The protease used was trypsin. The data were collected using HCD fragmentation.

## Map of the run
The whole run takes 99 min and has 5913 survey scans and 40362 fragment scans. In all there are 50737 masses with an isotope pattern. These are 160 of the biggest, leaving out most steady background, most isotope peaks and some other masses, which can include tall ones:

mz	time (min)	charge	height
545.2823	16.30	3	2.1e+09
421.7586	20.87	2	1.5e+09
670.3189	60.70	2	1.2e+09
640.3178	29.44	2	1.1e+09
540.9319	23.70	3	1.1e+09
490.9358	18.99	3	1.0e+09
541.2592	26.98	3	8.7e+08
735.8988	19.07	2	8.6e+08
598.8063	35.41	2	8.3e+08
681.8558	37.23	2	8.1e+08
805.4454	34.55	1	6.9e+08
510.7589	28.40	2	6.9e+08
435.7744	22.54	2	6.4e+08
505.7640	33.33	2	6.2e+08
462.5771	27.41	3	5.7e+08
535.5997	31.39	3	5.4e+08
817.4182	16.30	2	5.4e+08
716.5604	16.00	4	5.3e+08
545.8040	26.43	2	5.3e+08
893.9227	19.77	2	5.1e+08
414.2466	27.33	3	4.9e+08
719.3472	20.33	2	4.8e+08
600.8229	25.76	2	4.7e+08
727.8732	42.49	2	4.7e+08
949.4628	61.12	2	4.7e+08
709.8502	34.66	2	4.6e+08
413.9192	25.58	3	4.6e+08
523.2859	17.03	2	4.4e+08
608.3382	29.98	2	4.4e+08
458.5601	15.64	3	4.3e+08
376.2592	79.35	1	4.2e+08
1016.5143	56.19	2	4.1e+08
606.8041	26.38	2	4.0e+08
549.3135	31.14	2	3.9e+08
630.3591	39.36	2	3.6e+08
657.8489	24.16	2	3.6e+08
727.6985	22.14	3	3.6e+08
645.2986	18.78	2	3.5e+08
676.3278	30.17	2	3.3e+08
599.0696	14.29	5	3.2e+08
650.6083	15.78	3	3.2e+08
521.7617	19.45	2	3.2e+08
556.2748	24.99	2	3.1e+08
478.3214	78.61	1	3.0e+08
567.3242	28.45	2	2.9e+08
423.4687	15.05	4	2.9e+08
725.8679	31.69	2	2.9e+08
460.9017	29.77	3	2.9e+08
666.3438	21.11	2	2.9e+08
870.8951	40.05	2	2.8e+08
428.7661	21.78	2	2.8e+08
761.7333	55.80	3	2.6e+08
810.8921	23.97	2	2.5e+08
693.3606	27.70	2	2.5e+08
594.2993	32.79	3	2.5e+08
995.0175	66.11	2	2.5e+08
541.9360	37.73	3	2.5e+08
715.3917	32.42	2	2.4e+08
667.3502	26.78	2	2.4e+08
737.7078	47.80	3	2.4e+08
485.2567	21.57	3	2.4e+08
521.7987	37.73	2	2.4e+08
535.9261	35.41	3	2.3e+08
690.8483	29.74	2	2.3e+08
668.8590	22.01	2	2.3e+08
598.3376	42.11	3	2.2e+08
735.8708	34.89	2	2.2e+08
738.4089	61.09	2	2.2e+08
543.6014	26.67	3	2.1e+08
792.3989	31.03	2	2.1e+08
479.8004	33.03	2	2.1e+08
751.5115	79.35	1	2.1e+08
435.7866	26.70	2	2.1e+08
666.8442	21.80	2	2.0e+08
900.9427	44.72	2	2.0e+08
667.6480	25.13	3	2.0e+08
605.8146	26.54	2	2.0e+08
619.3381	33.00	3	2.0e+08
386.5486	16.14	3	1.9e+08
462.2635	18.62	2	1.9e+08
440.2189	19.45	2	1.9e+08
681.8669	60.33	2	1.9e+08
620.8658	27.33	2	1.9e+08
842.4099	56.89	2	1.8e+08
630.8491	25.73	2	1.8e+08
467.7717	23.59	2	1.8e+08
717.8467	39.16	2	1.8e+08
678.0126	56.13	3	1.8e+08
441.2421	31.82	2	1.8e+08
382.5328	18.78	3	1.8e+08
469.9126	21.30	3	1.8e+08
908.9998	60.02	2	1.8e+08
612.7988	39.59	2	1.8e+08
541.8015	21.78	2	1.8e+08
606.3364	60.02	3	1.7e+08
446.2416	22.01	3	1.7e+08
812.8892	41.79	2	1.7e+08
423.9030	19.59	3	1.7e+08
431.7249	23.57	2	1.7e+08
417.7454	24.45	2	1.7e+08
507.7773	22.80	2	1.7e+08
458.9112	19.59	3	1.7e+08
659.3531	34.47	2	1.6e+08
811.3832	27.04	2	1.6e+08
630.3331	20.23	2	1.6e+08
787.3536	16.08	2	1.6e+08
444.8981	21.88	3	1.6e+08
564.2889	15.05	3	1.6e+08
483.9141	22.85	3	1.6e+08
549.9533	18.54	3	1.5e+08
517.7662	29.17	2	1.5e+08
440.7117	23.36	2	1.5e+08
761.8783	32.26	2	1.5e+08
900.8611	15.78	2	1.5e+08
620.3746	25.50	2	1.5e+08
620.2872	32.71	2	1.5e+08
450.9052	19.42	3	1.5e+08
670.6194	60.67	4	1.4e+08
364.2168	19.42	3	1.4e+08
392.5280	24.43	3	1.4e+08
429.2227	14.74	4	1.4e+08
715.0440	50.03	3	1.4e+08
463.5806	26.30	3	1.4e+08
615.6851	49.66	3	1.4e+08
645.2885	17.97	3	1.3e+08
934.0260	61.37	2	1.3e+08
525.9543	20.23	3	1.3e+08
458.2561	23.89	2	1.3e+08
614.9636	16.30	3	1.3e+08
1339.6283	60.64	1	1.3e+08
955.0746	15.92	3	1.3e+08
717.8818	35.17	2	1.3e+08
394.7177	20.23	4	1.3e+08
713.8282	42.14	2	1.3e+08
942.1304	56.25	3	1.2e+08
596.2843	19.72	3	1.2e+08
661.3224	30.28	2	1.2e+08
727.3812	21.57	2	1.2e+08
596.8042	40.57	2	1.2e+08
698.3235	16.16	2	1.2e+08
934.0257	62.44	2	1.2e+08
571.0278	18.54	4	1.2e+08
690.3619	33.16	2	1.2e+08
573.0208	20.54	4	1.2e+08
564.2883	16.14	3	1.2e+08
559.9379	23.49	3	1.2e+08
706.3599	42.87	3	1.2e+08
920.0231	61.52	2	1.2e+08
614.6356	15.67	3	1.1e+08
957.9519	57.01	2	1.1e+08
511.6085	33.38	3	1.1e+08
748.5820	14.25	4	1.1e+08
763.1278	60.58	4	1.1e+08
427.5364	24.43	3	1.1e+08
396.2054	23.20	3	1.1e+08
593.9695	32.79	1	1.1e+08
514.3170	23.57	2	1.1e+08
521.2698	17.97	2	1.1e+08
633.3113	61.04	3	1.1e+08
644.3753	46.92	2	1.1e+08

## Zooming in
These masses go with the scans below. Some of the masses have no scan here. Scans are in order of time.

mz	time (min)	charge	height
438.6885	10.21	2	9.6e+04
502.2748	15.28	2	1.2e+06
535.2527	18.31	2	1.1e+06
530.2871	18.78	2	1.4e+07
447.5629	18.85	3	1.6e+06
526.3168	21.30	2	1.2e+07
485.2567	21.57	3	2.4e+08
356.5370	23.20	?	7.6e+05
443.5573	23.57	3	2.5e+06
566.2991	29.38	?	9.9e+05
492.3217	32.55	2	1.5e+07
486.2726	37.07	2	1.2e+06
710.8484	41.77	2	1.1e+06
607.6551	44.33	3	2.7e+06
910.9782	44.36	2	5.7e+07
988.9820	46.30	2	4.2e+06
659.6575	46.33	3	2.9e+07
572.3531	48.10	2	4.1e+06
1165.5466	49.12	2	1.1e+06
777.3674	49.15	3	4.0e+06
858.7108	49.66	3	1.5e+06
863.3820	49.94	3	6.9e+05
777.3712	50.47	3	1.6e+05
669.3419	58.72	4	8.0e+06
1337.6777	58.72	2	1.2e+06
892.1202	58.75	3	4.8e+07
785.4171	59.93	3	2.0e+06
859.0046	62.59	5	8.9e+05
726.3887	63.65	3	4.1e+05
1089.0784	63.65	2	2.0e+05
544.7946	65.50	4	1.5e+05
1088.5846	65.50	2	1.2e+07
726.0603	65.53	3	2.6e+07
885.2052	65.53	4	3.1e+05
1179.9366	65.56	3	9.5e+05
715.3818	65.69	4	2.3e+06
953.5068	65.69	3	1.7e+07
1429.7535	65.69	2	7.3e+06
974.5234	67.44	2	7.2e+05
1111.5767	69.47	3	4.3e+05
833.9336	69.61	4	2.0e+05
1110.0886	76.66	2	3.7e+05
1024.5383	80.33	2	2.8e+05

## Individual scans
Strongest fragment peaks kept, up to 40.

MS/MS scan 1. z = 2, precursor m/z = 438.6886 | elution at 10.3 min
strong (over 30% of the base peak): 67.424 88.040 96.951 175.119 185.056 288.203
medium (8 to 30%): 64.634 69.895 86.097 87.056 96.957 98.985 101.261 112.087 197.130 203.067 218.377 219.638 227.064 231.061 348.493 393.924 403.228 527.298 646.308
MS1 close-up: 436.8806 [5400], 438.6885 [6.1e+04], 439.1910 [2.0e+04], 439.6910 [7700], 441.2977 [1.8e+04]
Matches:
1. DDNEDLR (prob. 95%)
Ions assigned: {"y(1) +R": 175.12, "y(2) +L": 288.20, "y(3) +D": 403.23, "y(5) +NE": 646.31, "b(2) +DD": 231.06, "a(1)": 88.04, "a(2)": 203.07, "imm. L/I": 86.10, "imm. N": 87.06, "imm. R-NH3": 112.09}

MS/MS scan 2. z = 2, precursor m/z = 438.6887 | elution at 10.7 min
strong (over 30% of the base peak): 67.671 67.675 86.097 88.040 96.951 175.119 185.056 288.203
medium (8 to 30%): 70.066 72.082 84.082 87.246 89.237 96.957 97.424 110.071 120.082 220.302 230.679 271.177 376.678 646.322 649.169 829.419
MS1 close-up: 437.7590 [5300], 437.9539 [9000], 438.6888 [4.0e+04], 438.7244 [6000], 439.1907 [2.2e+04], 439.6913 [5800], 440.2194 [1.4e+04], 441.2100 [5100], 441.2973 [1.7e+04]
Same precursor as scan 1 and at about the same time. Shared peaks include scan 1's y(1), y(2) and y(5).
Matches:
1. DDNEDLR (prob. 95%)
Ions assigned: {"y(1) +R": 175.12, "y(2) +L": 288.20, "y(5) +NED": 646.32, "y(2)-NH3": 271.18, "a(1)": 88.04, "imm. L/I": 86.10}

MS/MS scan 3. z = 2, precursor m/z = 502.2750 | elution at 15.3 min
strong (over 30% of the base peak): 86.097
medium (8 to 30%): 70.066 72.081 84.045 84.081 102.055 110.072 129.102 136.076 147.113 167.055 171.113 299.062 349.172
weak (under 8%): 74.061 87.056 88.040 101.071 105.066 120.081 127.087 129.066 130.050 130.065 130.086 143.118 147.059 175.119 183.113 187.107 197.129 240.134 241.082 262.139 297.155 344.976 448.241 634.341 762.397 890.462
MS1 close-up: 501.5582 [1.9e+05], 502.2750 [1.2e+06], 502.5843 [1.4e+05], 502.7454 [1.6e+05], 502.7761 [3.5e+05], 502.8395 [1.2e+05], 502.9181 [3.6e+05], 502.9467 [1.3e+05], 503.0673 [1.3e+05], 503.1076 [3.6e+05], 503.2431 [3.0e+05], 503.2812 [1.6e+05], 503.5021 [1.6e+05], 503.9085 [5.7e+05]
Matches:
1. IGAGASVVSDK (prob. 99%)
Ions assigned: {"y(1) +K": 147.11, "y(2) +D": 262.14, "y(3) +S": 349.17, "y(4) +V": 448.24, "y(6) +SV": 634.34, "y(8) +GA": 762.40, "y(10) +GA": 890.46, "b(2) +IG": 171.11, "y(1)-H2O": 129.10, "y(1)-NH3": 130.09, "a(2)": 143.12, "int GA-CO": 101.07, "int GA": 129.07, "int SV": 187.11, "imm. V": 72.08, "imm. K-NH3": 84.08, "imm. L/I": 86.10, "imm. D": 88.04}

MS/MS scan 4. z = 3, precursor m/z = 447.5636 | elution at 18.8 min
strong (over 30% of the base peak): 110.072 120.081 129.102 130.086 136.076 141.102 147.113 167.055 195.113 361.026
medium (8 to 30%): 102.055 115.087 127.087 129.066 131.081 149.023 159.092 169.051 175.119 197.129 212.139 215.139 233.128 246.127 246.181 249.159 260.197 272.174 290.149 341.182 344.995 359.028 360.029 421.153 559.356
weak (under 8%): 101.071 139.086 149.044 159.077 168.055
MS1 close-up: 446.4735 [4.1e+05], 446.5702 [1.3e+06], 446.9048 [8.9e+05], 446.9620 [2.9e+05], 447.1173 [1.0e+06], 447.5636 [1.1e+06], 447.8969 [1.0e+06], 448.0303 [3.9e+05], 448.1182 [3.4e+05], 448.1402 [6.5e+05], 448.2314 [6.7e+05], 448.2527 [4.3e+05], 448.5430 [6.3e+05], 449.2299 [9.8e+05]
Matches: not identified

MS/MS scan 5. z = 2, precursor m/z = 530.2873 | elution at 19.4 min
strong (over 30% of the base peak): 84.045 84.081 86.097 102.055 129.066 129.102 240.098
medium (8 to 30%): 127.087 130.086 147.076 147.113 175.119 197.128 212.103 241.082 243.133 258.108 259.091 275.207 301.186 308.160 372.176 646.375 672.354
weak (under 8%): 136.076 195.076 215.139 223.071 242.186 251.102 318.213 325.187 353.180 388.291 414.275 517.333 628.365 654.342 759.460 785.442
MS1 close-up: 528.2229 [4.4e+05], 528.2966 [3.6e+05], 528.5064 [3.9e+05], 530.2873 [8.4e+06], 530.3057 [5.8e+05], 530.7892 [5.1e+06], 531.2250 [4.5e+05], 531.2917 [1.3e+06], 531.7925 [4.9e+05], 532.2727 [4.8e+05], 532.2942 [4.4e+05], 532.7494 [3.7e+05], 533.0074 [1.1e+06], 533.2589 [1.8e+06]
Matches: not identified

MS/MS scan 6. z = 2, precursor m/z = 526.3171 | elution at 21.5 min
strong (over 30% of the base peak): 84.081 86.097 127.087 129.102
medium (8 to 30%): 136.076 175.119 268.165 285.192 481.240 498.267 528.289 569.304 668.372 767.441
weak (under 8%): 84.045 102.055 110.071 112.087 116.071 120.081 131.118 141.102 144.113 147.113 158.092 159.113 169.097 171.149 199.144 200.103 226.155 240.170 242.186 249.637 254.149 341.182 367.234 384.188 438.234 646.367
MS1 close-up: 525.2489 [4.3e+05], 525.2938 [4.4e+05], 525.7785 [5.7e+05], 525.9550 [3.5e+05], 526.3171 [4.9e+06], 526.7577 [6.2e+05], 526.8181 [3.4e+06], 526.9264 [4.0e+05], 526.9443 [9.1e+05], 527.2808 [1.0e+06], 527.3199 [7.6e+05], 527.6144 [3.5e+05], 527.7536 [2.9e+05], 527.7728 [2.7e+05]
Matches:
1. IK[Carbamyl]VVAPPER (prob. 80%)
2. [Carbamyl]-IKVVAPPER (prob. 10%)
The fragments leave the site open.
Ions assigned (first sequence): {"y(1) +R": 175.12, "y(4) +PPE": 498.27, "y(4)(2+)": 249.64, "y(5) +A": 569.30, "y(6) +V": 668.37, "y(7) +V": 767.44, "b(2) +IK[Carbamyl]": 285.19, "y(1)-NH3": 158.09, "y(3)-NH3": 384.19, "y(4)-NH3": 481.24, "b(2)-NH3": 268.17, "b(3)-NH3": 367.23, "int AP-CO": 141.10, "int AP": 169.10, "int VV-CO": 171.15, "int VV": 199.14, "imm. E-H2O": 84.05, "imm. L/I": 86.10, "imm. E": 102.06, "imm. R-NH3": 112.09}

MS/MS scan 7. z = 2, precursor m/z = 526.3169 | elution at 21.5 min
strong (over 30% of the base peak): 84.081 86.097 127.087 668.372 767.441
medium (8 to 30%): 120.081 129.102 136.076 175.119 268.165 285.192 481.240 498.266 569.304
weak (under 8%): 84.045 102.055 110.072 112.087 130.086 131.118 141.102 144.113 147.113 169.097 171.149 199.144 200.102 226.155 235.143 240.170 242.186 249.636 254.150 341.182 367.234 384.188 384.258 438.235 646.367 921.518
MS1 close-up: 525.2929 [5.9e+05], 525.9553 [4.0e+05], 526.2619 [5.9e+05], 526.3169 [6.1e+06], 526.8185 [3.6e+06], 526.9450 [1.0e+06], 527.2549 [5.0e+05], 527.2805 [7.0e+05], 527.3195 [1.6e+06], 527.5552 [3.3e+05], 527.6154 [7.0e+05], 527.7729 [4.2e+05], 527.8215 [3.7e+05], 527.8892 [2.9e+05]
Matches:
1. IK[Carbamyl]VVAPPER (prob. 85%)
Ions assigned: {"y(1) +R": 175.12, "y(4) +PPE": 498.27, "y(4)(2+)": 249.64, "y(5) +A": 569.30, "y(6) +V": 668.37, "y(7) +V": 767.44, "b(2) +IK[Carbamyl]": 285.19, "b(3) +V": 384.26, "y(3)-NH3": 384.19, "y(4)-NH3": 481.24, "y(8)-NH3": 921.52, "b(2)-NH3": 268.17, "b(3)-NH3": 367.23, "int AP-CO": 141.10, "int AP": 169.10, "int VV-CO": 171.15, "int VV": 199.14, "imm. E-H2O": 84.05, "imm. L/I": 86.10, "imm. E": 102.06, "imm. R-NH3": 112.09}

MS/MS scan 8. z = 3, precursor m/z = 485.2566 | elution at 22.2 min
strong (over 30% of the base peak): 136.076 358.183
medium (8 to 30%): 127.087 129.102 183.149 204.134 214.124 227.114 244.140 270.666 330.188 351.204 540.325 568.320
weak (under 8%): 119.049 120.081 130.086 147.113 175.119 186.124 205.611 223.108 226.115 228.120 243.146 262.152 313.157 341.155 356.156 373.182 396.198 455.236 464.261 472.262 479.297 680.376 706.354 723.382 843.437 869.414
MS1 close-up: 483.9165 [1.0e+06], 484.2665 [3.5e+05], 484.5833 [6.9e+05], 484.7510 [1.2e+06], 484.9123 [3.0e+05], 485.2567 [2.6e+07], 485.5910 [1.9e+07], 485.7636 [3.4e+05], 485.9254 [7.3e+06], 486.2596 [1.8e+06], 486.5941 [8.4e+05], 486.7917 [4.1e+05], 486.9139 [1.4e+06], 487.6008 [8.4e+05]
Matches:
1. SRNPIYSNK[Carbamyl]FGK (prob. 70%)
Ions assigned: {"y(1) +K": 147.11, "y(2) +G": 204.13, "y(3) +F": 351.20, "y(6) +SNK[Carbamyl]": 723.38, "b(2) +SR": 244.14, "b(3) +N": 358.18, "b(4) +P": 455.24, "b(4)(2+)": 228.12, "b(5) +I": 568.32, "y(1)-H2O": 129.10, "y(1)-NH3": 130.09, "y(2)-H2O": 186.12, "y(6)-NH3": 706.35, "y(7)-NH3": 869.41, "b(2)-NH3": 227.11, "b(3)-NH3": 341.16, "a(3)": 330.19, "a(5)": 540.33, "int SNK[Carbamyl]": 373.18, "imm. F": 120.08, "imm. Y": 136.08}

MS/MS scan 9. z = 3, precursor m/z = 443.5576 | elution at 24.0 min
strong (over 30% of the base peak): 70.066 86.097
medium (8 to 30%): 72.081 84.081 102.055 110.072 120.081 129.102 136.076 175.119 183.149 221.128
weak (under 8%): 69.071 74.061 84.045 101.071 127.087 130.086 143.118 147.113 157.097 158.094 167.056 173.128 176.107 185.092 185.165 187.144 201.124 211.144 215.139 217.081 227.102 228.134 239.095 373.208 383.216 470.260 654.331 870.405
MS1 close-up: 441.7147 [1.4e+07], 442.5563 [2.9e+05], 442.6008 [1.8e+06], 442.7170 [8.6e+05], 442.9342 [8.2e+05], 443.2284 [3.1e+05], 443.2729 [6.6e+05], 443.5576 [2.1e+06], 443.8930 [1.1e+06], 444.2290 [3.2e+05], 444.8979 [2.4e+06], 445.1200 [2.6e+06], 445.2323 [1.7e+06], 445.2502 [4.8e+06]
Matches:
1. TFPLSEAAEAHR (prob. 90%)
Ions assigned: {"y(1) +R": 175.12, "y(3) +AH": 383.22, "y(6) +AAE": 654.33, "y(8) +SE": 870.41, "y(1)-NH3": 158.09, "a(1)": 74.06, "a(2)": 221.13, "int LS-CO": 173.13, "int PL-CO": 183.15, "int LS": 201.12, "int PL": 211.14, "int SE": 217.08, "imm. P": 70.07, "imm. E-H2O": 84.05, "imm. L/I": 86.10, "imm. E": 102.06, "imm. H": 110.07, "imm. F": 120.08}

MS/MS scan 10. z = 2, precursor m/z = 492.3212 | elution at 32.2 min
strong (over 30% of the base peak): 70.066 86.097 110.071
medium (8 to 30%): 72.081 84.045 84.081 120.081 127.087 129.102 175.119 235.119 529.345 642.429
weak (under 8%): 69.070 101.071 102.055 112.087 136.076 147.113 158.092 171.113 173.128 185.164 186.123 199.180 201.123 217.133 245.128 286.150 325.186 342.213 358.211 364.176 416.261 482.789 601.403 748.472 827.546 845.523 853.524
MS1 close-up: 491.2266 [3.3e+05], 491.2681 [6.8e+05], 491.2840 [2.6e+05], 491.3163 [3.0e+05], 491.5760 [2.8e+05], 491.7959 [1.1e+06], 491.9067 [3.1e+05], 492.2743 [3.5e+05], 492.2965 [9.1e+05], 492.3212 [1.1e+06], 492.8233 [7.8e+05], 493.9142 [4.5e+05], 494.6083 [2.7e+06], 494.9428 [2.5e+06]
Matches:
1. IGK[Carbamyl]LLLQR (prob. 80%)
2. [Carbamyl]-IGKLLLQR (prob. 10%)
The fragments leave the site open.
Ions assigned (first sequence): {"y(1) +R": 175.12, "y(3) +LQ": 416.26, "y(4) +L": 529.35, "y(5) +L": 642.43, "b(2) +IG": 171.11, "b(3) +K[Carbamyl]": 342.21, "y(1)-NH3": 158.09, "y(2)-NH3": 286.15, "y(7)-NH3": 853.52, "b(3)-NH3": 325.19, "imm. Q-NH3": 84.05, "imm. L/I": 86.10, "imm. Q": 101.07, "imm. R-NH3": 112.09}

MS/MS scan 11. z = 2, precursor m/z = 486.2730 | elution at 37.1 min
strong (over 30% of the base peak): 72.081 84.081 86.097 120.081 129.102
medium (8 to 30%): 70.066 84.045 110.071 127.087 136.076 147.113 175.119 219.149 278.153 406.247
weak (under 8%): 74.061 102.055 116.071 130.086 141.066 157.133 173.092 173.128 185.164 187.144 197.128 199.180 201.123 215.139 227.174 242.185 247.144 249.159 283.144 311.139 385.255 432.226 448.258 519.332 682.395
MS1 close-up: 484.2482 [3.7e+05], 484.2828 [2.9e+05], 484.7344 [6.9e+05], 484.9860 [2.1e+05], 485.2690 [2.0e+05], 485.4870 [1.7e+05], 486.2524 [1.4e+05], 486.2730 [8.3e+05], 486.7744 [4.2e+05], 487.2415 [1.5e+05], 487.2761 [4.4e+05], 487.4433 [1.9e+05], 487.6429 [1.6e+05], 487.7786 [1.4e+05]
Matches: no confident match

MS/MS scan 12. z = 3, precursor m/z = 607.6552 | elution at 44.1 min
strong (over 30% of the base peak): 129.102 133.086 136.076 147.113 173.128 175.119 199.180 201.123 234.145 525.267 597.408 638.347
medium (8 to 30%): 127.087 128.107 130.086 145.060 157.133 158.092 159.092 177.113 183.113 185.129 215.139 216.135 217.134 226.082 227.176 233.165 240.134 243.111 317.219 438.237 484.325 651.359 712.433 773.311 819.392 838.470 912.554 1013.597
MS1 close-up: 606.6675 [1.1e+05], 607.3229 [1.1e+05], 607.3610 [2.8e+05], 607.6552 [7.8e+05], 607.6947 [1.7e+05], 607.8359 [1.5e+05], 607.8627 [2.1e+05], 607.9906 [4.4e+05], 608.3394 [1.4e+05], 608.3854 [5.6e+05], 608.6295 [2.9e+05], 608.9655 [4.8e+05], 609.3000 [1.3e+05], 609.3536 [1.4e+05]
Matches:
1. LLSGNQNQQSILSGFSK (prob. 90%)
Ions assigned: {"y(1) +K": 147.11, "y(2) +S": 234.15, "y(4) +GF": 438.24, "y(5) +S": 525.27, "y(6) +L": 638.35, "y(8) +SI": 838.47, "b(2) +LL": 227.18, "y(1)-H2O": 129.10, "y(1)-NH3": 130.09, "y(2)-H2O": 216.14, "a(2)": 199.18}

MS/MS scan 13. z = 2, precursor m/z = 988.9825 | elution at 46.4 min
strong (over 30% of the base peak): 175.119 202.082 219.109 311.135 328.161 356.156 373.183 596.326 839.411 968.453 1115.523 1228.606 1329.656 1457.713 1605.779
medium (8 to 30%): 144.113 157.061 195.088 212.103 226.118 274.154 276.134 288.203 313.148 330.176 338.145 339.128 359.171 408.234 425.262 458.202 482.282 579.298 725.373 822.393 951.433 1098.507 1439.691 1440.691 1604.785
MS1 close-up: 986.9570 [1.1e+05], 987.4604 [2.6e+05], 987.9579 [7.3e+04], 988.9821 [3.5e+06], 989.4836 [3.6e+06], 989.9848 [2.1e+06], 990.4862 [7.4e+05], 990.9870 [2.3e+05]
Matches:
1. SNK[Carbamyl]FQTLFENENGHIR (prob. 90%)
Ions assigned: {"y(1) +R": 175.12, "y(2) +I": 288.20, "y(3) +H": 425.26, "y(4) +G": 482.28, "y(5) +N": 596.33, "y(6) +E": 725.37, "y(7) +N": 839.41, "y(8) +E": 968.45, "y(9) +F": 1115.52, "y(10) +L": 1228.61, "y(11) +T": 1329.66, "y(12) +Q": 1457.71, "y(13) +F": 1604.79, "b(2) +SN": 202.08, "b(3) +K[Carbamyl]": 373.18, "y(3)-NH3": 408.23, "y(5)-NH3": 579.30, "y(7)-NH3": 822.39, "y(8)-NH3": 951.43, "y(12)-H2O": 1439.69, "y(12)-NH3": 1440.69, "b(3)-NH3": 356.16, "int GH": 195.09, "int FQ": 276.13, "y(13) 13C": 1605.78}

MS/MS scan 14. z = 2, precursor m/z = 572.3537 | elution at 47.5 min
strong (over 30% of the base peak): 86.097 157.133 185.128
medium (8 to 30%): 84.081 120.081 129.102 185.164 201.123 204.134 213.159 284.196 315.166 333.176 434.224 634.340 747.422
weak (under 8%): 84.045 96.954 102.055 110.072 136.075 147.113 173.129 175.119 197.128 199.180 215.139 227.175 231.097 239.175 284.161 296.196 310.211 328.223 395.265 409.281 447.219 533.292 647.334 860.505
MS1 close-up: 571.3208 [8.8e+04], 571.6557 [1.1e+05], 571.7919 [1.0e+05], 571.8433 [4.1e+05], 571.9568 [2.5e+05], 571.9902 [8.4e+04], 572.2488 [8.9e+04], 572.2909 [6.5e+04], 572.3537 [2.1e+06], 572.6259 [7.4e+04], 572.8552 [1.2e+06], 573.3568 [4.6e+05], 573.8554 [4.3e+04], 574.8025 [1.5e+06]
Matches: no confident match

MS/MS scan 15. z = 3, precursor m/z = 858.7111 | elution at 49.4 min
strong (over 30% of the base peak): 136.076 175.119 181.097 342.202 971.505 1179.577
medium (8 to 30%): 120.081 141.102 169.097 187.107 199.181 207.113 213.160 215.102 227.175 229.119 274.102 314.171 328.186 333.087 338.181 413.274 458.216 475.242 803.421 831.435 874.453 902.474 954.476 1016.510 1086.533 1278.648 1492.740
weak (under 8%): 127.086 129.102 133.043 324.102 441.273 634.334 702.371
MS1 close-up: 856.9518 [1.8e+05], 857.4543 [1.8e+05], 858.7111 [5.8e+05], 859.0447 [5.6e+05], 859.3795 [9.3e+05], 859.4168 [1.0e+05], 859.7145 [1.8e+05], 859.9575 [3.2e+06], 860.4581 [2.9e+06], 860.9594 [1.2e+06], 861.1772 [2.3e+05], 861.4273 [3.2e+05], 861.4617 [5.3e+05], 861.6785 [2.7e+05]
Matches:
1. YC[Carbamidomethyl]DGSSFTGDVEAVDPATNLHYR (prob. 90%)
Ions assigned: {"y(1) +R": 175.12, "y(2) +Y": 338.18, "y(3) +H": 475.24, "y(5) +NL": 702.37, "y(6) +T": 803.42, "y(7) +A": 874.45, "y(8) +P": 971.51, "y(9) +D": 1086.53, "b(2) +YC[Carbamidomethyl]": 324.10, "y(3)-NH3": 458.22, "y(8)-NH3": 954.48, "int PA-CO": 141.10, "int PA": 169.10, "int DV-CO": 187.11, "int DV": 215.10, "int VE": 229.12, "int TGD": 274.10, "int C[Carbamidomethyl]DG": 333.09, "int PATNLH": 634.33, "imm. F": 120.08, "imm. C(cam)": 133.04, "imm. Y": 136.08}

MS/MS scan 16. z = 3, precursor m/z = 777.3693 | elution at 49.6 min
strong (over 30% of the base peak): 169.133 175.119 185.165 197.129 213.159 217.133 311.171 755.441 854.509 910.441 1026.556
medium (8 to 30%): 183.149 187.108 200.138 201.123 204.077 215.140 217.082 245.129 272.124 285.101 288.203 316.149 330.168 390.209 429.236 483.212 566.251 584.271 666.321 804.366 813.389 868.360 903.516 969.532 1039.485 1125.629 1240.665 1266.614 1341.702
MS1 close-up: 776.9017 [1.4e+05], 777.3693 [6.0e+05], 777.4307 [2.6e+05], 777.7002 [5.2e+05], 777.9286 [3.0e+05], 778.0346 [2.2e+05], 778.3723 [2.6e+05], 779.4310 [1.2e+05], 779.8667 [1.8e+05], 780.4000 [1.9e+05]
Matches:
1. HM[Oxidation]PPSSGSAPVNLEPFFESAGR (prob. 90%)
Ions assigned: {"y(1) +R": 175.12, "y(4) +SAG": 390.21, "y(6) +FE": 666.32, "y(7) +F": 813.39, "y(8) +P": 910.44, "y(9) +E": 1039.49, "y(11) +NL": 1266.61, "b(2) +HM[Oxidation]": 285.10, "b(9)": 868.36, "b(10)(2+) +P": 483.21, "b(9)-CH4SO": 804.37, "int PSS": 272.12, "int PVN": 311.17}

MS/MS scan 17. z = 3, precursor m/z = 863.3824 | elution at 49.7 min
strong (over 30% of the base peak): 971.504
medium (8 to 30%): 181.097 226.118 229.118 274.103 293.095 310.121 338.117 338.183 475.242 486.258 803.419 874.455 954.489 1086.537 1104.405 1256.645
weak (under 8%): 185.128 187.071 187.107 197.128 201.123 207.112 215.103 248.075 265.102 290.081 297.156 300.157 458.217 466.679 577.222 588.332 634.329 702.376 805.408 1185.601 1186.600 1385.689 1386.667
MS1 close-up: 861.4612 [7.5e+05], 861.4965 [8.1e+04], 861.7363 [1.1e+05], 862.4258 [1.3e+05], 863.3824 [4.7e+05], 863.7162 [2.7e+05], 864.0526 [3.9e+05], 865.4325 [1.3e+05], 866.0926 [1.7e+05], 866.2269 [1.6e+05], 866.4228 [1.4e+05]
Compared with scan 15, the neutral mass is about 14.01 Da heavier. Recurring here: that scan's y(2), y(3), y(5), y(6), y(7), y(8) and y(9). Shifted by that mass: that scan's b(2) to 338.12.
Matches:
1. YC[Propionamide]DGSSFTGDVEAVDPATNLHYR (prob. 70%)
Ions assigned: {"y(2) +YR": 338.18, "y(3) +H": 475.24, "y(4) +L": 588.33, "y(5) +N": 702.38, "y(6) +T": 803.42, "y(7) +A": 874.46, "y(8) +P": 971.50, "y(8)(2+)": 486.26, "y(9) +D": 1086.54, "y(10) +V": 1185.60, "y(11) +A": 1256.65, "y(12) +E": 1385.69, "b(2) +YC[Propionamide]": 338.12, "b(10)": 1104.41, "y(3)-NH3": 458.22, "y(8)-NH3": 954.49, "a(2)": 310.12, "int DV-CO": 187.11, "int VE-CO": 201.12, "int DV": 215.10, "int VE": 229.12, "int TGD": 274.10, "int C[Propionamide]D": 290.08, "int VEA": 300.16, "int PATNLH": 634.33, "y(10) 13C": 1186.60}

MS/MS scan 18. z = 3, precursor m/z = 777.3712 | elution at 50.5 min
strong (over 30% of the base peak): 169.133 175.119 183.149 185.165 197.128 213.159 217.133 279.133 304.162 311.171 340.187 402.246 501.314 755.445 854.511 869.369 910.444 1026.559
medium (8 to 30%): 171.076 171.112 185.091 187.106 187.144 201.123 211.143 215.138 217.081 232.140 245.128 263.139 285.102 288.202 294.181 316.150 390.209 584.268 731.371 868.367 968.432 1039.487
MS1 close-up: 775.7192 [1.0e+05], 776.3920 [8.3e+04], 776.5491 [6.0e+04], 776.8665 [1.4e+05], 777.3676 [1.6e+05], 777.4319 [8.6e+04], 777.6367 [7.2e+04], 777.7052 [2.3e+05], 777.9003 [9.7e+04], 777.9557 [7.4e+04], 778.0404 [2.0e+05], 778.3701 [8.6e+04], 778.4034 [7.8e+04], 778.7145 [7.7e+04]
The same precursor as scan 16. The peaks in common include scan 16's b(2), b(9), y(1), y(4), y(8) and y(9).
Matches:
1. HM[Oxidation]PPSSGSAPVNLEPFFESAGR (prob. 85%)
Ions assigned: {"y(1) +R": 175.12, "y(2) +G": 232.14, "y(4) +SA": 390.21, "y(8)": 910.44, "y(9) +E": 1039.49, "b(2) +HM[Oxidation]": 285.10, "b(9)": 868.37, "int PVN": 311.17, "int LEP": 340.19}

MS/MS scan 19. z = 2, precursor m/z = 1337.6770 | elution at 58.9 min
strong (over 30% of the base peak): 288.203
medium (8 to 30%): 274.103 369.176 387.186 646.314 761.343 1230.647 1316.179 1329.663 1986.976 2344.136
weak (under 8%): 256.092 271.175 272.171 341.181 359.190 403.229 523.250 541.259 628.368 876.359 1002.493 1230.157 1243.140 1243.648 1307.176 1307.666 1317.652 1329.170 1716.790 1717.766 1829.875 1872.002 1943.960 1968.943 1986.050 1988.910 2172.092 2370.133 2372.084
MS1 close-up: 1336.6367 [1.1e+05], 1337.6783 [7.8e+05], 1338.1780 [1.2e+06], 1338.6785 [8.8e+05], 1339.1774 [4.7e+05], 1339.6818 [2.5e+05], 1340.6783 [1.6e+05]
Matches:
1. GDTIK[Carbamyl]LPAGTIAYLANRDDNEDLR (prob. 40%)
Ions assigned: {"y(2) +LR": 288.20, "y(3) +D": 403.23, "y(5) +NE": 646.31, "y(6) +D": 761.34, "y(18)(2+)": 1002.49, "b(3) +GDT": 274.10, "b(4) +I": 387.19, "y(2)-NH3": 271.18, "y(22)-NH3(2+)": 1243.14, "b(3)-H2O": 256.09, "b(4)-H2O": 369.18, "b(5)-NH3": 541.26, "b(22)-NH3": 2370.13, "a(4)": 359.19, "parent-NH3(2+)": 1329.17, "y(22)-NH3(2+) 13C": 1243.65, "parent-NH3(2+) 13C": 1329.66}

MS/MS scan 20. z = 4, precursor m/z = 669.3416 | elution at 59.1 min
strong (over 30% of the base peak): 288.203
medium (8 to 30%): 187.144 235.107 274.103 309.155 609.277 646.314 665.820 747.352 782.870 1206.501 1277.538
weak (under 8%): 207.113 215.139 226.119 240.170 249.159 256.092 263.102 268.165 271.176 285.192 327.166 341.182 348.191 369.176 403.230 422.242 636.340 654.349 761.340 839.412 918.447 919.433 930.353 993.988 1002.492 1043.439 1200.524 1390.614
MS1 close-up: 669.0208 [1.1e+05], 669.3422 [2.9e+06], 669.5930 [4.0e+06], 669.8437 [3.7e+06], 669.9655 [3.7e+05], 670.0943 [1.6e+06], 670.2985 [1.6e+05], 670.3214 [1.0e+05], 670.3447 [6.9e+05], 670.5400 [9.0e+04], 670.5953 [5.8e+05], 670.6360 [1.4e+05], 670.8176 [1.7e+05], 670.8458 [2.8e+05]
Compared with scan 1, this peptide measures about 1797.97 Da heavier. The peaks in common include that scan's y(2), y(3) and y(5).
Matches:
1. GDTIK[Carbamyl]LPAGTIAYLANRDDNEDLR (prob. 90%)
Ions assigned: {"y(2) +LR": 288.20, "y(3) +D": 403.23, "y(5) +NE": 646.31, "y(6) +D": 761.34, "y(10)(2+)": 609.28, "y(11)(2+) +L": 665.82, "y(12)(2+) +Y": 747.35, "y(13)(2+) +A": 782.87, "y(14)(2+) +I": 839.41, "y(16)(2+) +GT": 918.45, "y(18)(2+) +PA": 1002.49, "b(3) +GDT": 274.10, "y(2)-NH3": 271.18, "y(10)-NH3": 1200.52, "y(18)-NH3(2+)": 993.99, "b(3)-H2O": 256.09, "b(4)-H2O": 369.18, "b(6)-NH3": 654.35, "int TI-CO": 187.14, "int AY-CO": 207.11, "int TI": 215.14, "int PAG": 226.12, "int AY": 235.11, "int IK[Carbamyl]": 285.19, "int PAGT": 327.17, "int IAY": 348.19}

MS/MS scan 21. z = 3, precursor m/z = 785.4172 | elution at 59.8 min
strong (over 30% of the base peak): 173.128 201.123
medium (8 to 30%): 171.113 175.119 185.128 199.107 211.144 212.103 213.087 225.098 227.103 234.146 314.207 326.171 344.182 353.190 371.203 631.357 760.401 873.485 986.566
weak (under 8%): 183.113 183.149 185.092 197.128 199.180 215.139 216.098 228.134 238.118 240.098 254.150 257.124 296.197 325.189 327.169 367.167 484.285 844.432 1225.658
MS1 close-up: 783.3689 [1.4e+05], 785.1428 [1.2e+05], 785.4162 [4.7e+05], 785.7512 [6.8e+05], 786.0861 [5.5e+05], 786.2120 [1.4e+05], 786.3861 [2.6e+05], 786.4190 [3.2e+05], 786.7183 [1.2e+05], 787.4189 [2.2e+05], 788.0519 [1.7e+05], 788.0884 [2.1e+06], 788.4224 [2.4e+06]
Matches:
1. SIIAAGSEGPTQQQLLEFLHSK (prob. 90%)
Ions assigned: {"y(2) +SK": 234.15, "y(3) +H": 371.20, "y(4) +L": 484.29, "y(5) +F": 631.36, "y(6) +E": 760.40, "y(7) +L": 873.49, "y(8) +L": 986.57, "b(2) +SI": 201.12, "b(3) +I": 314.21, "y(3)-H2O": 353.19, "y(10)-NH3": 1225.66, "b(2)-H2O": 183.11, "b(3)-H2O": 296.20, "a(2)": 173.13, "int PT-CO": 171.11, "int IA": 185.13, "int PT": 199.11, "int AGS": 216.10, "int HS": 225.10, "int QQ": 257.12, "int PTQ": 327.17}

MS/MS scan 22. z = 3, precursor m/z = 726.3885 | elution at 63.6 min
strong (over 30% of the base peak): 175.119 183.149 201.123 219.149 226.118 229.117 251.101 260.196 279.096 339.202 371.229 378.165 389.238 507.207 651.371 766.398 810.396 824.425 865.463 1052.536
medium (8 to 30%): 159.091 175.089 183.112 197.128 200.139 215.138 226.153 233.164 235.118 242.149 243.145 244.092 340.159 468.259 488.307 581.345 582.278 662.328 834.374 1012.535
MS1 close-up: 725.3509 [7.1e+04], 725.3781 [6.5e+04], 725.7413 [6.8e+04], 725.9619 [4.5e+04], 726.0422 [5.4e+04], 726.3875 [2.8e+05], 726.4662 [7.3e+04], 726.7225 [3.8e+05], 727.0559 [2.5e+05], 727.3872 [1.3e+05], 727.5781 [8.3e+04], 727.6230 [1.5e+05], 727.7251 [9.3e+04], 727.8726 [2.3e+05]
Matches:
1. KNPQLQDLDIFVN[Deamidated]YVEIK (prob. 99%)
Ions assigned: {"y(2) +IK": 260.20, "y(3) +E": 389.24, "y(4) +V": 488.31, "y(5) +Y": 651.37, "y(6) +N[Deamidated]": 766.40, "y(7) +V": 865.46, "y(8) +F": 1012.54, "b(2) +KN": 243.15, "b(4) +PQ": 468.26, "b(5) +L": 581.35, "b(7) +QD": 824.43, "b(9) +LD": 1052.54, "y(3)-H2O": 371.23, "b(2)-NH3": 226.12, "int DL-CO": 201.12, "int DL": 229.12, "int QL": 242.15, "int QD": 244.09, "int N[Deamidated]Y-CO": 251.10, "int N[Deamidated]Y": 279.10, "int PQL": 339.20, "int NPQ": 340.16, "int VN[Deamidated]Y": 378.17, "int N[Deamidated]YVE": 507.21}

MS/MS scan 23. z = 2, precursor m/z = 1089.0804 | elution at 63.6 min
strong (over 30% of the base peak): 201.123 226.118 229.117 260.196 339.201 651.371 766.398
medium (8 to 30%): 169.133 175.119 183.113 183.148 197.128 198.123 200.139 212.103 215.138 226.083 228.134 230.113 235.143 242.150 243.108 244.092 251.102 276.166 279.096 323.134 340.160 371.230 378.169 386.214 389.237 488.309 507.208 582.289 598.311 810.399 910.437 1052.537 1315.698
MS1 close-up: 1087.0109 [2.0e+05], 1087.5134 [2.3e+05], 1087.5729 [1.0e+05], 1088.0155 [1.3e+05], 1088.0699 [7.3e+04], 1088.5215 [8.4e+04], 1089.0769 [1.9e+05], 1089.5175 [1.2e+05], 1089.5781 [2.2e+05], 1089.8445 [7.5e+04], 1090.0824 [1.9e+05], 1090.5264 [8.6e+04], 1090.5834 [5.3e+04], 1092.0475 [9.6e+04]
Same neutral mass as scan 22, in a different charge state and at about the same time. Recurring here: that scan's b(9), y(2), y(3), y(4), y(5) and y(6).
Matches:
1. KNPQLQDLDIFVN[Deamidated]YVEIK (prob. 90%)
Ions assigned: {"y(2) +IK": 260.20, "y(3) +E": 389.24, "y(4) +V": 488.31, "y(5) +Y": 651.37, "y(6) +N[Deamidated]": 766.40, "b(9)": 1052.54, "y(3)-H2O": 371.23, "b(2)-NH3": 226.12, "int PQL": 339.20, "int NPQ": 340.16, "int N[Deamidated]YVE": 507.21, "int PQLQD": 582.29}

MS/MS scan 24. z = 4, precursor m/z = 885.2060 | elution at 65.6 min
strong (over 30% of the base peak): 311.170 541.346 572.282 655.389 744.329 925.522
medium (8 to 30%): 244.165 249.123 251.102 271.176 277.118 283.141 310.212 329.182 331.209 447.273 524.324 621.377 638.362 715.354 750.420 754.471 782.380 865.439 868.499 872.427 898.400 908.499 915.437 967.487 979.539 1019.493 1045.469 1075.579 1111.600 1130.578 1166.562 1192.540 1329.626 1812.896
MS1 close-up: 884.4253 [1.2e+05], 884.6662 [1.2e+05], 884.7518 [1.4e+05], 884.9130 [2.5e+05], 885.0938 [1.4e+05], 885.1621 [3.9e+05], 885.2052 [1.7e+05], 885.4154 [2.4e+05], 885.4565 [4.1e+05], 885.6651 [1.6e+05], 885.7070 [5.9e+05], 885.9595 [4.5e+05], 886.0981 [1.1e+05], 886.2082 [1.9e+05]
Matches:
1. ILLTSTSEVYGDPLVHPQPESYWGNVNPIGVR (prob. 90%)
Ions assigned: {"y(3) +GVR": 331.21, "y(5) +PI": 541.35, "y(5)(2+)": 271.18, "y(6) +N": 655.39, "y(8) +NV": 868.50, "y(9) +G": 925.52, "y(10) +W": 1111.60, "y(16)": 1812.90, "y(23)(3+)": 865.44, "y(5)-NH3": 524.32, "y(6)-NH3": 638.36, "y(9)-NH3": 908.50, "int SY": 251.10, "int PLV": 310.21, "int VNP": 311.17, "int PLVH": 447.27}

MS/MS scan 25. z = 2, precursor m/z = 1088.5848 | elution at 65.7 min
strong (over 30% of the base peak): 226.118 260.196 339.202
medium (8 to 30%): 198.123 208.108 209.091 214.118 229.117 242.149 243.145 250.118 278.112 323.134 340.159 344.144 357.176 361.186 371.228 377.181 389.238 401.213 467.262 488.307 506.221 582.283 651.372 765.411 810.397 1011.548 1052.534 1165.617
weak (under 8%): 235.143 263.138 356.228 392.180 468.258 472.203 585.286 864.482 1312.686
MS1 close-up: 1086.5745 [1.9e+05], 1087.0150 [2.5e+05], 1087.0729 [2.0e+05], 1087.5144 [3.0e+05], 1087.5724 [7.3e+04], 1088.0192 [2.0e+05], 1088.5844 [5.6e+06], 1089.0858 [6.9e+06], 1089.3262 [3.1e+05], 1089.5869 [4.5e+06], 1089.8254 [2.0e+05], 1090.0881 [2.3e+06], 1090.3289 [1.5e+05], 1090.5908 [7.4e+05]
Relative to scan 22, this peptide measures about 0.99 Da lighter. Shared peaks include scan 22's b(2), b(4), b(9), y(2), y(3), y(4) and y(5). Moved by the same mass: scan 22's y(6) to 765.41, y(7) to 864.48, y(8) to 1011.55.
Matches:
1. KNPQLQDLDIFVNYVEIK (prob. 99%)
Ions assigned: {"y(2) +IK": 260.20, "y(3) +E": 389.24, "y(4) +V": 488.31, "y(5) +Y": 651.37, "y(6) +N": 765.41, "y(7) +V": 864.48, "y(8) +F": 1011.55, "b(2) +KN": 243.15, "b(4) +PQ": 468.26, "b(9)": 1052.53, "b(10) +I": 1165.62, "b(11) +F": 1312.69, "y(3)-H2O": 371.23, "b(2)-NH3": 226.12, "int VN": 214.12, "int DL": 229.12, "int YV-CO": 235.14, "int QL": 242.15, "int NY-CO": 250.12, "int YV": 263.14, "int NY": 278.11, "int PQL": 339.20, "int NPQ": 340.16, "int DLD": 344.14, "int LQD": 357.18, "int FVN": 361.19, "int VNY": 377.18, "int YVE": 392.18, "int PQLQ": 467.26, "int QDLD": 472.20, "int NYVE": 506.22, "int PQLQD": 582.28}

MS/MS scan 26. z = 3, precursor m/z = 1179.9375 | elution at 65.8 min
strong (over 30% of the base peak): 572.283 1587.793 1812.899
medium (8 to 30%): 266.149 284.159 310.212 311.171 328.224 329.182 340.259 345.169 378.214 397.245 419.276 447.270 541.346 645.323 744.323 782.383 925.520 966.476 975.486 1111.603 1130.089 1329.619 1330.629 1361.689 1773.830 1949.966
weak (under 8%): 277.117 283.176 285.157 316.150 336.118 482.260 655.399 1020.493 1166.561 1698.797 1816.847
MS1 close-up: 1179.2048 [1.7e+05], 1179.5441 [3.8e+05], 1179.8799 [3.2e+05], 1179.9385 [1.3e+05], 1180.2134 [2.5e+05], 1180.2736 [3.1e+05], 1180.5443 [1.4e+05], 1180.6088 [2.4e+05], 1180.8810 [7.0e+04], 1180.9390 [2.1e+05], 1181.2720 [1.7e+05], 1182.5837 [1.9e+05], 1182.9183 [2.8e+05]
The same neutral mass as scan 24, at another charge and at about the same time. Shared peaks include scan 24's y(5), y(9), y(10) and y(16).
Matches:
1. ILLTSTSEVYGDPLVHPQPESYWGNVNPIGVR (prob. 90%)
Ions assigned: {"y(5)": 541.35, "y(9)": 925.52, "y(10) +W": 1111.60, "y(12) +SY": 1361.69, "y(14) +PE": 1587.79, "y(16) +PQ": 1812.90, "y(17) +H": 1949.97, "y(17)(2+)": 975.49, "y(20)(2+) +PLV": 1130.09, "b(3) +ILL": 340.26, "y(17)-H2O(2+)": 966.48, "int PLV": 310.21, "int VNP": 311.17, "int SEV": 316.15, "int LLT": 328.22, "int YGD": 336.12, "int PLVH": 447.27}

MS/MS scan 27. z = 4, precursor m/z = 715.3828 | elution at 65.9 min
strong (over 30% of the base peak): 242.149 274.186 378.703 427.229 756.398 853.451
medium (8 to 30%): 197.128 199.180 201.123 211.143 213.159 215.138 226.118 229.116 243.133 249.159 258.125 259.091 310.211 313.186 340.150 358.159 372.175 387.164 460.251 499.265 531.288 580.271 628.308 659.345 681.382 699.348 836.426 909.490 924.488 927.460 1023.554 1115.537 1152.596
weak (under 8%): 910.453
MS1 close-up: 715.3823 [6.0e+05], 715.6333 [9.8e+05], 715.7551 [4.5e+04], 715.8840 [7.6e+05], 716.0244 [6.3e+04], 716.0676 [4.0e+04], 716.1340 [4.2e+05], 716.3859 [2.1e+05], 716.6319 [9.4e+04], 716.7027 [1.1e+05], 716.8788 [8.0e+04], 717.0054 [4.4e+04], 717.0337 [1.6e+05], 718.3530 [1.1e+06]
Matches:
1. AAVAWEAGK[Carbamyl]PLVIEEVEVAPPQAGEVR (prob. 90%)
Ions assigned: {"y(2) +VR": 274.19, "y(4) +GE": 460.25, "y(5) +A": 531.29, "y(6) +Q": 659.35, "y(7) +P": 756.40, "y(7)(2+)": 378.70, "y(8) +P": 853.45, "y(8)(2+)": 427.23, "y(9) +A": 924.49, "y(10) +V": 1023.55, "y(11) +E": 1152.60, "b(3) +AAV": 242.15, "b(4) +A": 313.19, "b(5) +W": 499.27, "b(6) +E": 628.31, "b(7) +A": 699.35, "b(9) +GK[Carbamyl]": 927.46, "y(8)-NH3": 836.43, "int EV-CO": 201.12, "int PL": 211.14, "int LV": 213.16, "int IE-CO": 215.14, "int PQ": 226.12, "int EV": 229.12, "int IE": 243.13, "int AW": 258.13, "int EE": 259.09, "int PLV": 310.21, "int EEV-H2O": 340.15, "int EEV": 358.16, "int IEE": 372.18, "int AWE": 387.16, "int PPQAGE": 580.27, "int PLVIEE": 681.38}

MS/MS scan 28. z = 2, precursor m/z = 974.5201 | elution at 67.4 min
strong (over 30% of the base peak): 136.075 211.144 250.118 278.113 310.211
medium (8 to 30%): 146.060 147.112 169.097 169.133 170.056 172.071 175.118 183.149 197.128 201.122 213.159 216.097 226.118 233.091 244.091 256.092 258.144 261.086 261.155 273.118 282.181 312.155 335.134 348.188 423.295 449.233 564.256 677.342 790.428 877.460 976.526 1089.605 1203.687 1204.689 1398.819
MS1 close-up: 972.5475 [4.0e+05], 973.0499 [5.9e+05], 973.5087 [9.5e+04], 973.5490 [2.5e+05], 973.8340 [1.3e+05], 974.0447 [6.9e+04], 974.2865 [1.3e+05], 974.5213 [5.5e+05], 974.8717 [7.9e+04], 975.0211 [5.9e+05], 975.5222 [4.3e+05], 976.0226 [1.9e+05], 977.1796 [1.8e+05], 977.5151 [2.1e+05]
Matches:
1. NYGNTPLVIVSLLDTSNK (prob. 99%)
Ions assigned: {"y(1) +K": 147.11, "y(2) +N": 261.16, "y(3) +S": 348.19, "y(4) +T": 449.23, "y(5) +D": 564.26, "y(6) +L": 677.34, "y(7) +L": 790.43, "y(8) +S": 877.46, "y(9) +V": 976.53, "y(10) +I": 1089.61, "y(13) +PLV": 1398.82, "b(2) +NY": 278.11, "b(3) +G": 335.13, "b(2)-NH3": 261.09, "a(2)": 250.12, "int GN": 172.07, "int PL-CO": 183.15, "int SL": 201.12, "int PL": 211.14, "int LV": 213.16, "int NT": 216.10, "int GNT": 273.12, "int PLV": 310.21, "int PLVI": 423.30, "imm. Y": 136.08}

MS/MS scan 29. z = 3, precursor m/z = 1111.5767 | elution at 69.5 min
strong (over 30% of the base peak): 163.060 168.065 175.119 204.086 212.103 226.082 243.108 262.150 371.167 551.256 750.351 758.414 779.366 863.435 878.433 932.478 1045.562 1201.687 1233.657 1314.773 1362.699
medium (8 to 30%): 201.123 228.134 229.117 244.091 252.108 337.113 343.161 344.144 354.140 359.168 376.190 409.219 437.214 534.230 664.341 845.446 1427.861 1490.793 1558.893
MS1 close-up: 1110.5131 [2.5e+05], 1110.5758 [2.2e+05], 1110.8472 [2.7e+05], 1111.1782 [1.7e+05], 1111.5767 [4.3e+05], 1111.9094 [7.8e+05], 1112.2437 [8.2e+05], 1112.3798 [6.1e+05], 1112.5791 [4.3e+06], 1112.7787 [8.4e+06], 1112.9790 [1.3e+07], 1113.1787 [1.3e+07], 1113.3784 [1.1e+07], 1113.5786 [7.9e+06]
Matches:
1. NQQLQDLDIFVNSVDIKEGSLLLPNYNSR (prob. 65%)
2. NQQLQDLDLFVNSVDLKEGSLLLPNYNSR (prob. 20%)
The I/L forms fit the peaks equally well.
Ions assigned (first sequence): {"y(1) +R": 175.12, "y(2) +S": 262.15, "y(3) +N": 376.19, "y(6) +PNY": 750.35, "y(7) +L": 863.44, "y(11)": 1233.66, "y(12) +E": 1362.70, "y(13) +K": 1490.79, "b(2) +NQ": 243.11, "b(3) +Q": 371.17, "y(3)-NH3": 359.17, "b(2)-NH3": 226.08, "b(3)-NH3": 354.14, "int DLD": 344.14}

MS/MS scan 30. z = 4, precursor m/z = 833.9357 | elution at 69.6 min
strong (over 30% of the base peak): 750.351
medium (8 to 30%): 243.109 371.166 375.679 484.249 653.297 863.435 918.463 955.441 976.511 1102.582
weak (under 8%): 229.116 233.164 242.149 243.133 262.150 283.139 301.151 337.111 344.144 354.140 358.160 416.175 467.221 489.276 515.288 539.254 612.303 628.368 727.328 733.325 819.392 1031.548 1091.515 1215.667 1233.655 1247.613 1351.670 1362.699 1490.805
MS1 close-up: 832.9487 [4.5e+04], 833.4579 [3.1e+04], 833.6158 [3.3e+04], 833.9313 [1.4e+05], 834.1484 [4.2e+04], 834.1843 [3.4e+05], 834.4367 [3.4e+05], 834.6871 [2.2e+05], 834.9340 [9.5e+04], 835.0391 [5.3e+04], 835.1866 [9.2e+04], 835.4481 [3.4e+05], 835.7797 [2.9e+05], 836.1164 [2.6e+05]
Matches:
1. NQQLQDLDIFVNSVDIKEGSLLLPNYNSR (prob. 75%)
2. NQQLQDLDLFVNSVDLKEGSLLLPNYNSR (prob. 25%)
The I/L forms fit the peaks equally well.
Ions assigned (first sequence): {"y(2) +SR": 262.15, "y(4) +YN": 539.25, "y(5) +N": 653.30, "y(6) +P": 750.35, "y(6)(2+)": 375.68, "y(7) +L": 863.44, "y(8) +L": 976.51, "y(11) +GSL": 1233.66, "y(12) +E": 1362.70, "y(13) +K": 1490.81, "b(2) +NQ": 243.11, "b(3) +Q": 371.17, "b(4) +L": 484.25, "b(5) +Q": 612.30, "b(6) +D": 727.33, "b(8) +LD": 955.44, "y(6)-NH3": 733.33, "b(3)-NH3": 354.14, "b(4)-NH3": 467.22, "int DL": 229.12, "int QL": 242.15, "int VNS-H2O": 283.14, "int VNS": 301.15, "int DLD": 344.14, "int NSVD": 416.18}

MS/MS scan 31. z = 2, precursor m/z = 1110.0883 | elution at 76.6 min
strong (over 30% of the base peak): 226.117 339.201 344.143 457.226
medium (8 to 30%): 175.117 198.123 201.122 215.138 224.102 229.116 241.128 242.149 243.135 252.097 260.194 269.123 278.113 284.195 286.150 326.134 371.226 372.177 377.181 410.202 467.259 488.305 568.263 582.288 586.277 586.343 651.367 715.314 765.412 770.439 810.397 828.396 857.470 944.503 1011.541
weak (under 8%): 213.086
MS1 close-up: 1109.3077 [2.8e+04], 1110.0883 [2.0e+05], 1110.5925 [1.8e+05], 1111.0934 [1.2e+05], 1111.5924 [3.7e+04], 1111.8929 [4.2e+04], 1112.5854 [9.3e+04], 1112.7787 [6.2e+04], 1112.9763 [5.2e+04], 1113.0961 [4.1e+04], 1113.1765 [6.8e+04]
Matches:
1. K[Carbamyl]NPQLQDLDIFVNYVEIK (prob. 40%)
Ions assigned: {"y(2) +IK": 260.19, "y(4) +VE": 488.31, "y(5) +Y": 651.37, "y(6) +N": 765.41, "y(8) +FV": 1011.54, "b(2) +K[Carbamyl]N": 286.15, "y(3)-H2O": 371.23, "b(2)-NH3": 269.12}

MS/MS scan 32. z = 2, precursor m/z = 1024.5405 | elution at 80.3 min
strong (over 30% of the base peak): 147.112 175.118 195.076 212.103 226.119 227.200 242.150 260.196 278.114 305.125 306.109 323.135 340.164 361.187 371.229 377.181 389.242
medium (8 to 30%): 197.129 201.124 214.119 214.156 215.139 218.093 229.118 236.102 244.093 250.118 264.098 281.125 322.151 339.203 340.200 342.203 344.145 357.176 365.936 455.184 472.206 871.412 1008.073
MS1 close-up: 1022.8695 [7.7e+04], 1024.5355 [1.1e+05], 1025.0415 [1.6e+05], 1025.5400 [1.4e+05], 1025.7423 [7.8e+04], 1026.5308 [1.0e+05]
Matches: no peptide assigned

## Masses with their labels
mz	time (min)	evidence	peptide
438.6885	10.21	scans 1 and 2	DDNEDLR
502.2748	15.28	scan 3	IGAGASVVSDK
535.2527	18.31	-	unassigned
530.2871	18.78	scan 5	unassigned
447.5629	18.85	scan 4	unassigned
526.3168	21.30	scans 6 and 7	IK[Carbamyl]VVAPPER
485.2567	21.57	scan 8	SRNPIYSNK[Carbamyl]FGK (uncertain)
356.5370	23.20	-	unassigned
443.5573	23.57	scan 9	TFPLSEAAEAHR
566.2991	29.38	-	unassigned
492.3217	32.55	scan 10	IGK[Carbamyl]LLLQR (site uncertain)
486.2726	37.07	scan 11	unassigned
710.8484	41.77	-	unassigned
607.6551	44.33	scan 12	LLSGNQNQQSILSGFSK
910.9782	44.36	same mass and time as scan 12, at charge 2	LLSGNQNQQSILSGFSK
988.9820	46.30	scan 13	SNK[Carbamyl]FQTLFENENGHIR
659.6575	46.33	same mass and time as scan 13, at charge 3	SNK[Carbamyl]FQTLFENENGHIR
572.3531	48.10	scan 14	unassigned
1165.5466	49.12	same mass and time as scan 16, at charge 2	HM[Oxidation]PPSSGSAPVNLEPFFESAGR
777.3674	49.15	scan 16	HM[Oxidation]PPSSGSAPVNLEPFFESAGR
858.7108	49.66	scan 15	YC[Carbamidomethyl]DGSSFTGDVEAVDPATNLHYR
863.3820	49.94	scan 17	YC[Propionamide]DGSSFTGDVEAVDPATNLHYR (uncertain)
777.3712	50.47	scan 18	HM[Oxidation]PPSSGSAPVNLEPFFESAGR
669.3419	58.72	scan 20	GDTIK[Carbamyl]LPAGTIAYLANRDDNEDLR
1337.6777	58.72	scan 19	GDTIK[Carbamyl]LPAGTIAYLANRDDNEDLR (only a guess)
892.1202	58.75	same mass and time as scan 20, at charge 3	GDTIK[Carbamyl]LPAGTIAYLANRDDNEDLR
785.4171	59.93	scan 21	SIIAAGSEGPTQQQLLEFLHSK
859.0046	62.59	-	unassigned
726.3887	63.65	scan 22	KNPQLQDLDIFVN[Deamidated]YVEIK
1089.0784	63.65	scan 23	KNPQLQDLDIFVN[Deamidated]YVEIK
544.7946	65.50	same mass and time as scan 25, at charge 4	KNPQLQDLDIFVNYVEIK
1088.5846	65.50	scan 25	KNPQLQDLDIFVNYVEIK
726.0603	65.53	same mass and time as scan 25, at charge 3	KNPQLQDLDIFVNYVEIK
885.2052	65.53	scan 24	ILLTSTSEVYGDPLVHPQPESYWGNVNPIGVR
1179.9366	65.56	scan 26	ILLTSTSEVYGDPLVHPQPESYWGNVNPIGVR
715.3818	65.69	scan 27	AAVAWEAGK[Carbamyl]PLVIEEVEVAPPQAGEVR
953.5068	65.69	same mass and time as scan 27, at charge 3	AAVAWEAGK[Carbamyl]PLVIEEVEVAPPQAGEVR
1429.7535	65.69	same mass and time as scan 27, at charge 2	AAVAWEAGK[Carbamyl]PLVIEEVEVAPPQAGEVR
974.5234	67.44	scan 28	NYGNTPLVIVSLLDTSNK
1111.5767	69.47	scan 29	NQQLQDLDIFVNSVDIKEGSLLLPNYNSR (I or L uncertain)
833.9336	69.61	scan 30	NQQLQDLDIFVNSVDIKEGSLLLPNYNSR (I or L uncertain)
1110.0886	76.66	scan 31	K[Carbamyl]NPQLQDLDIFVNYVEIK (only a guess)
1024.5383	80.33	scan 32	unassigned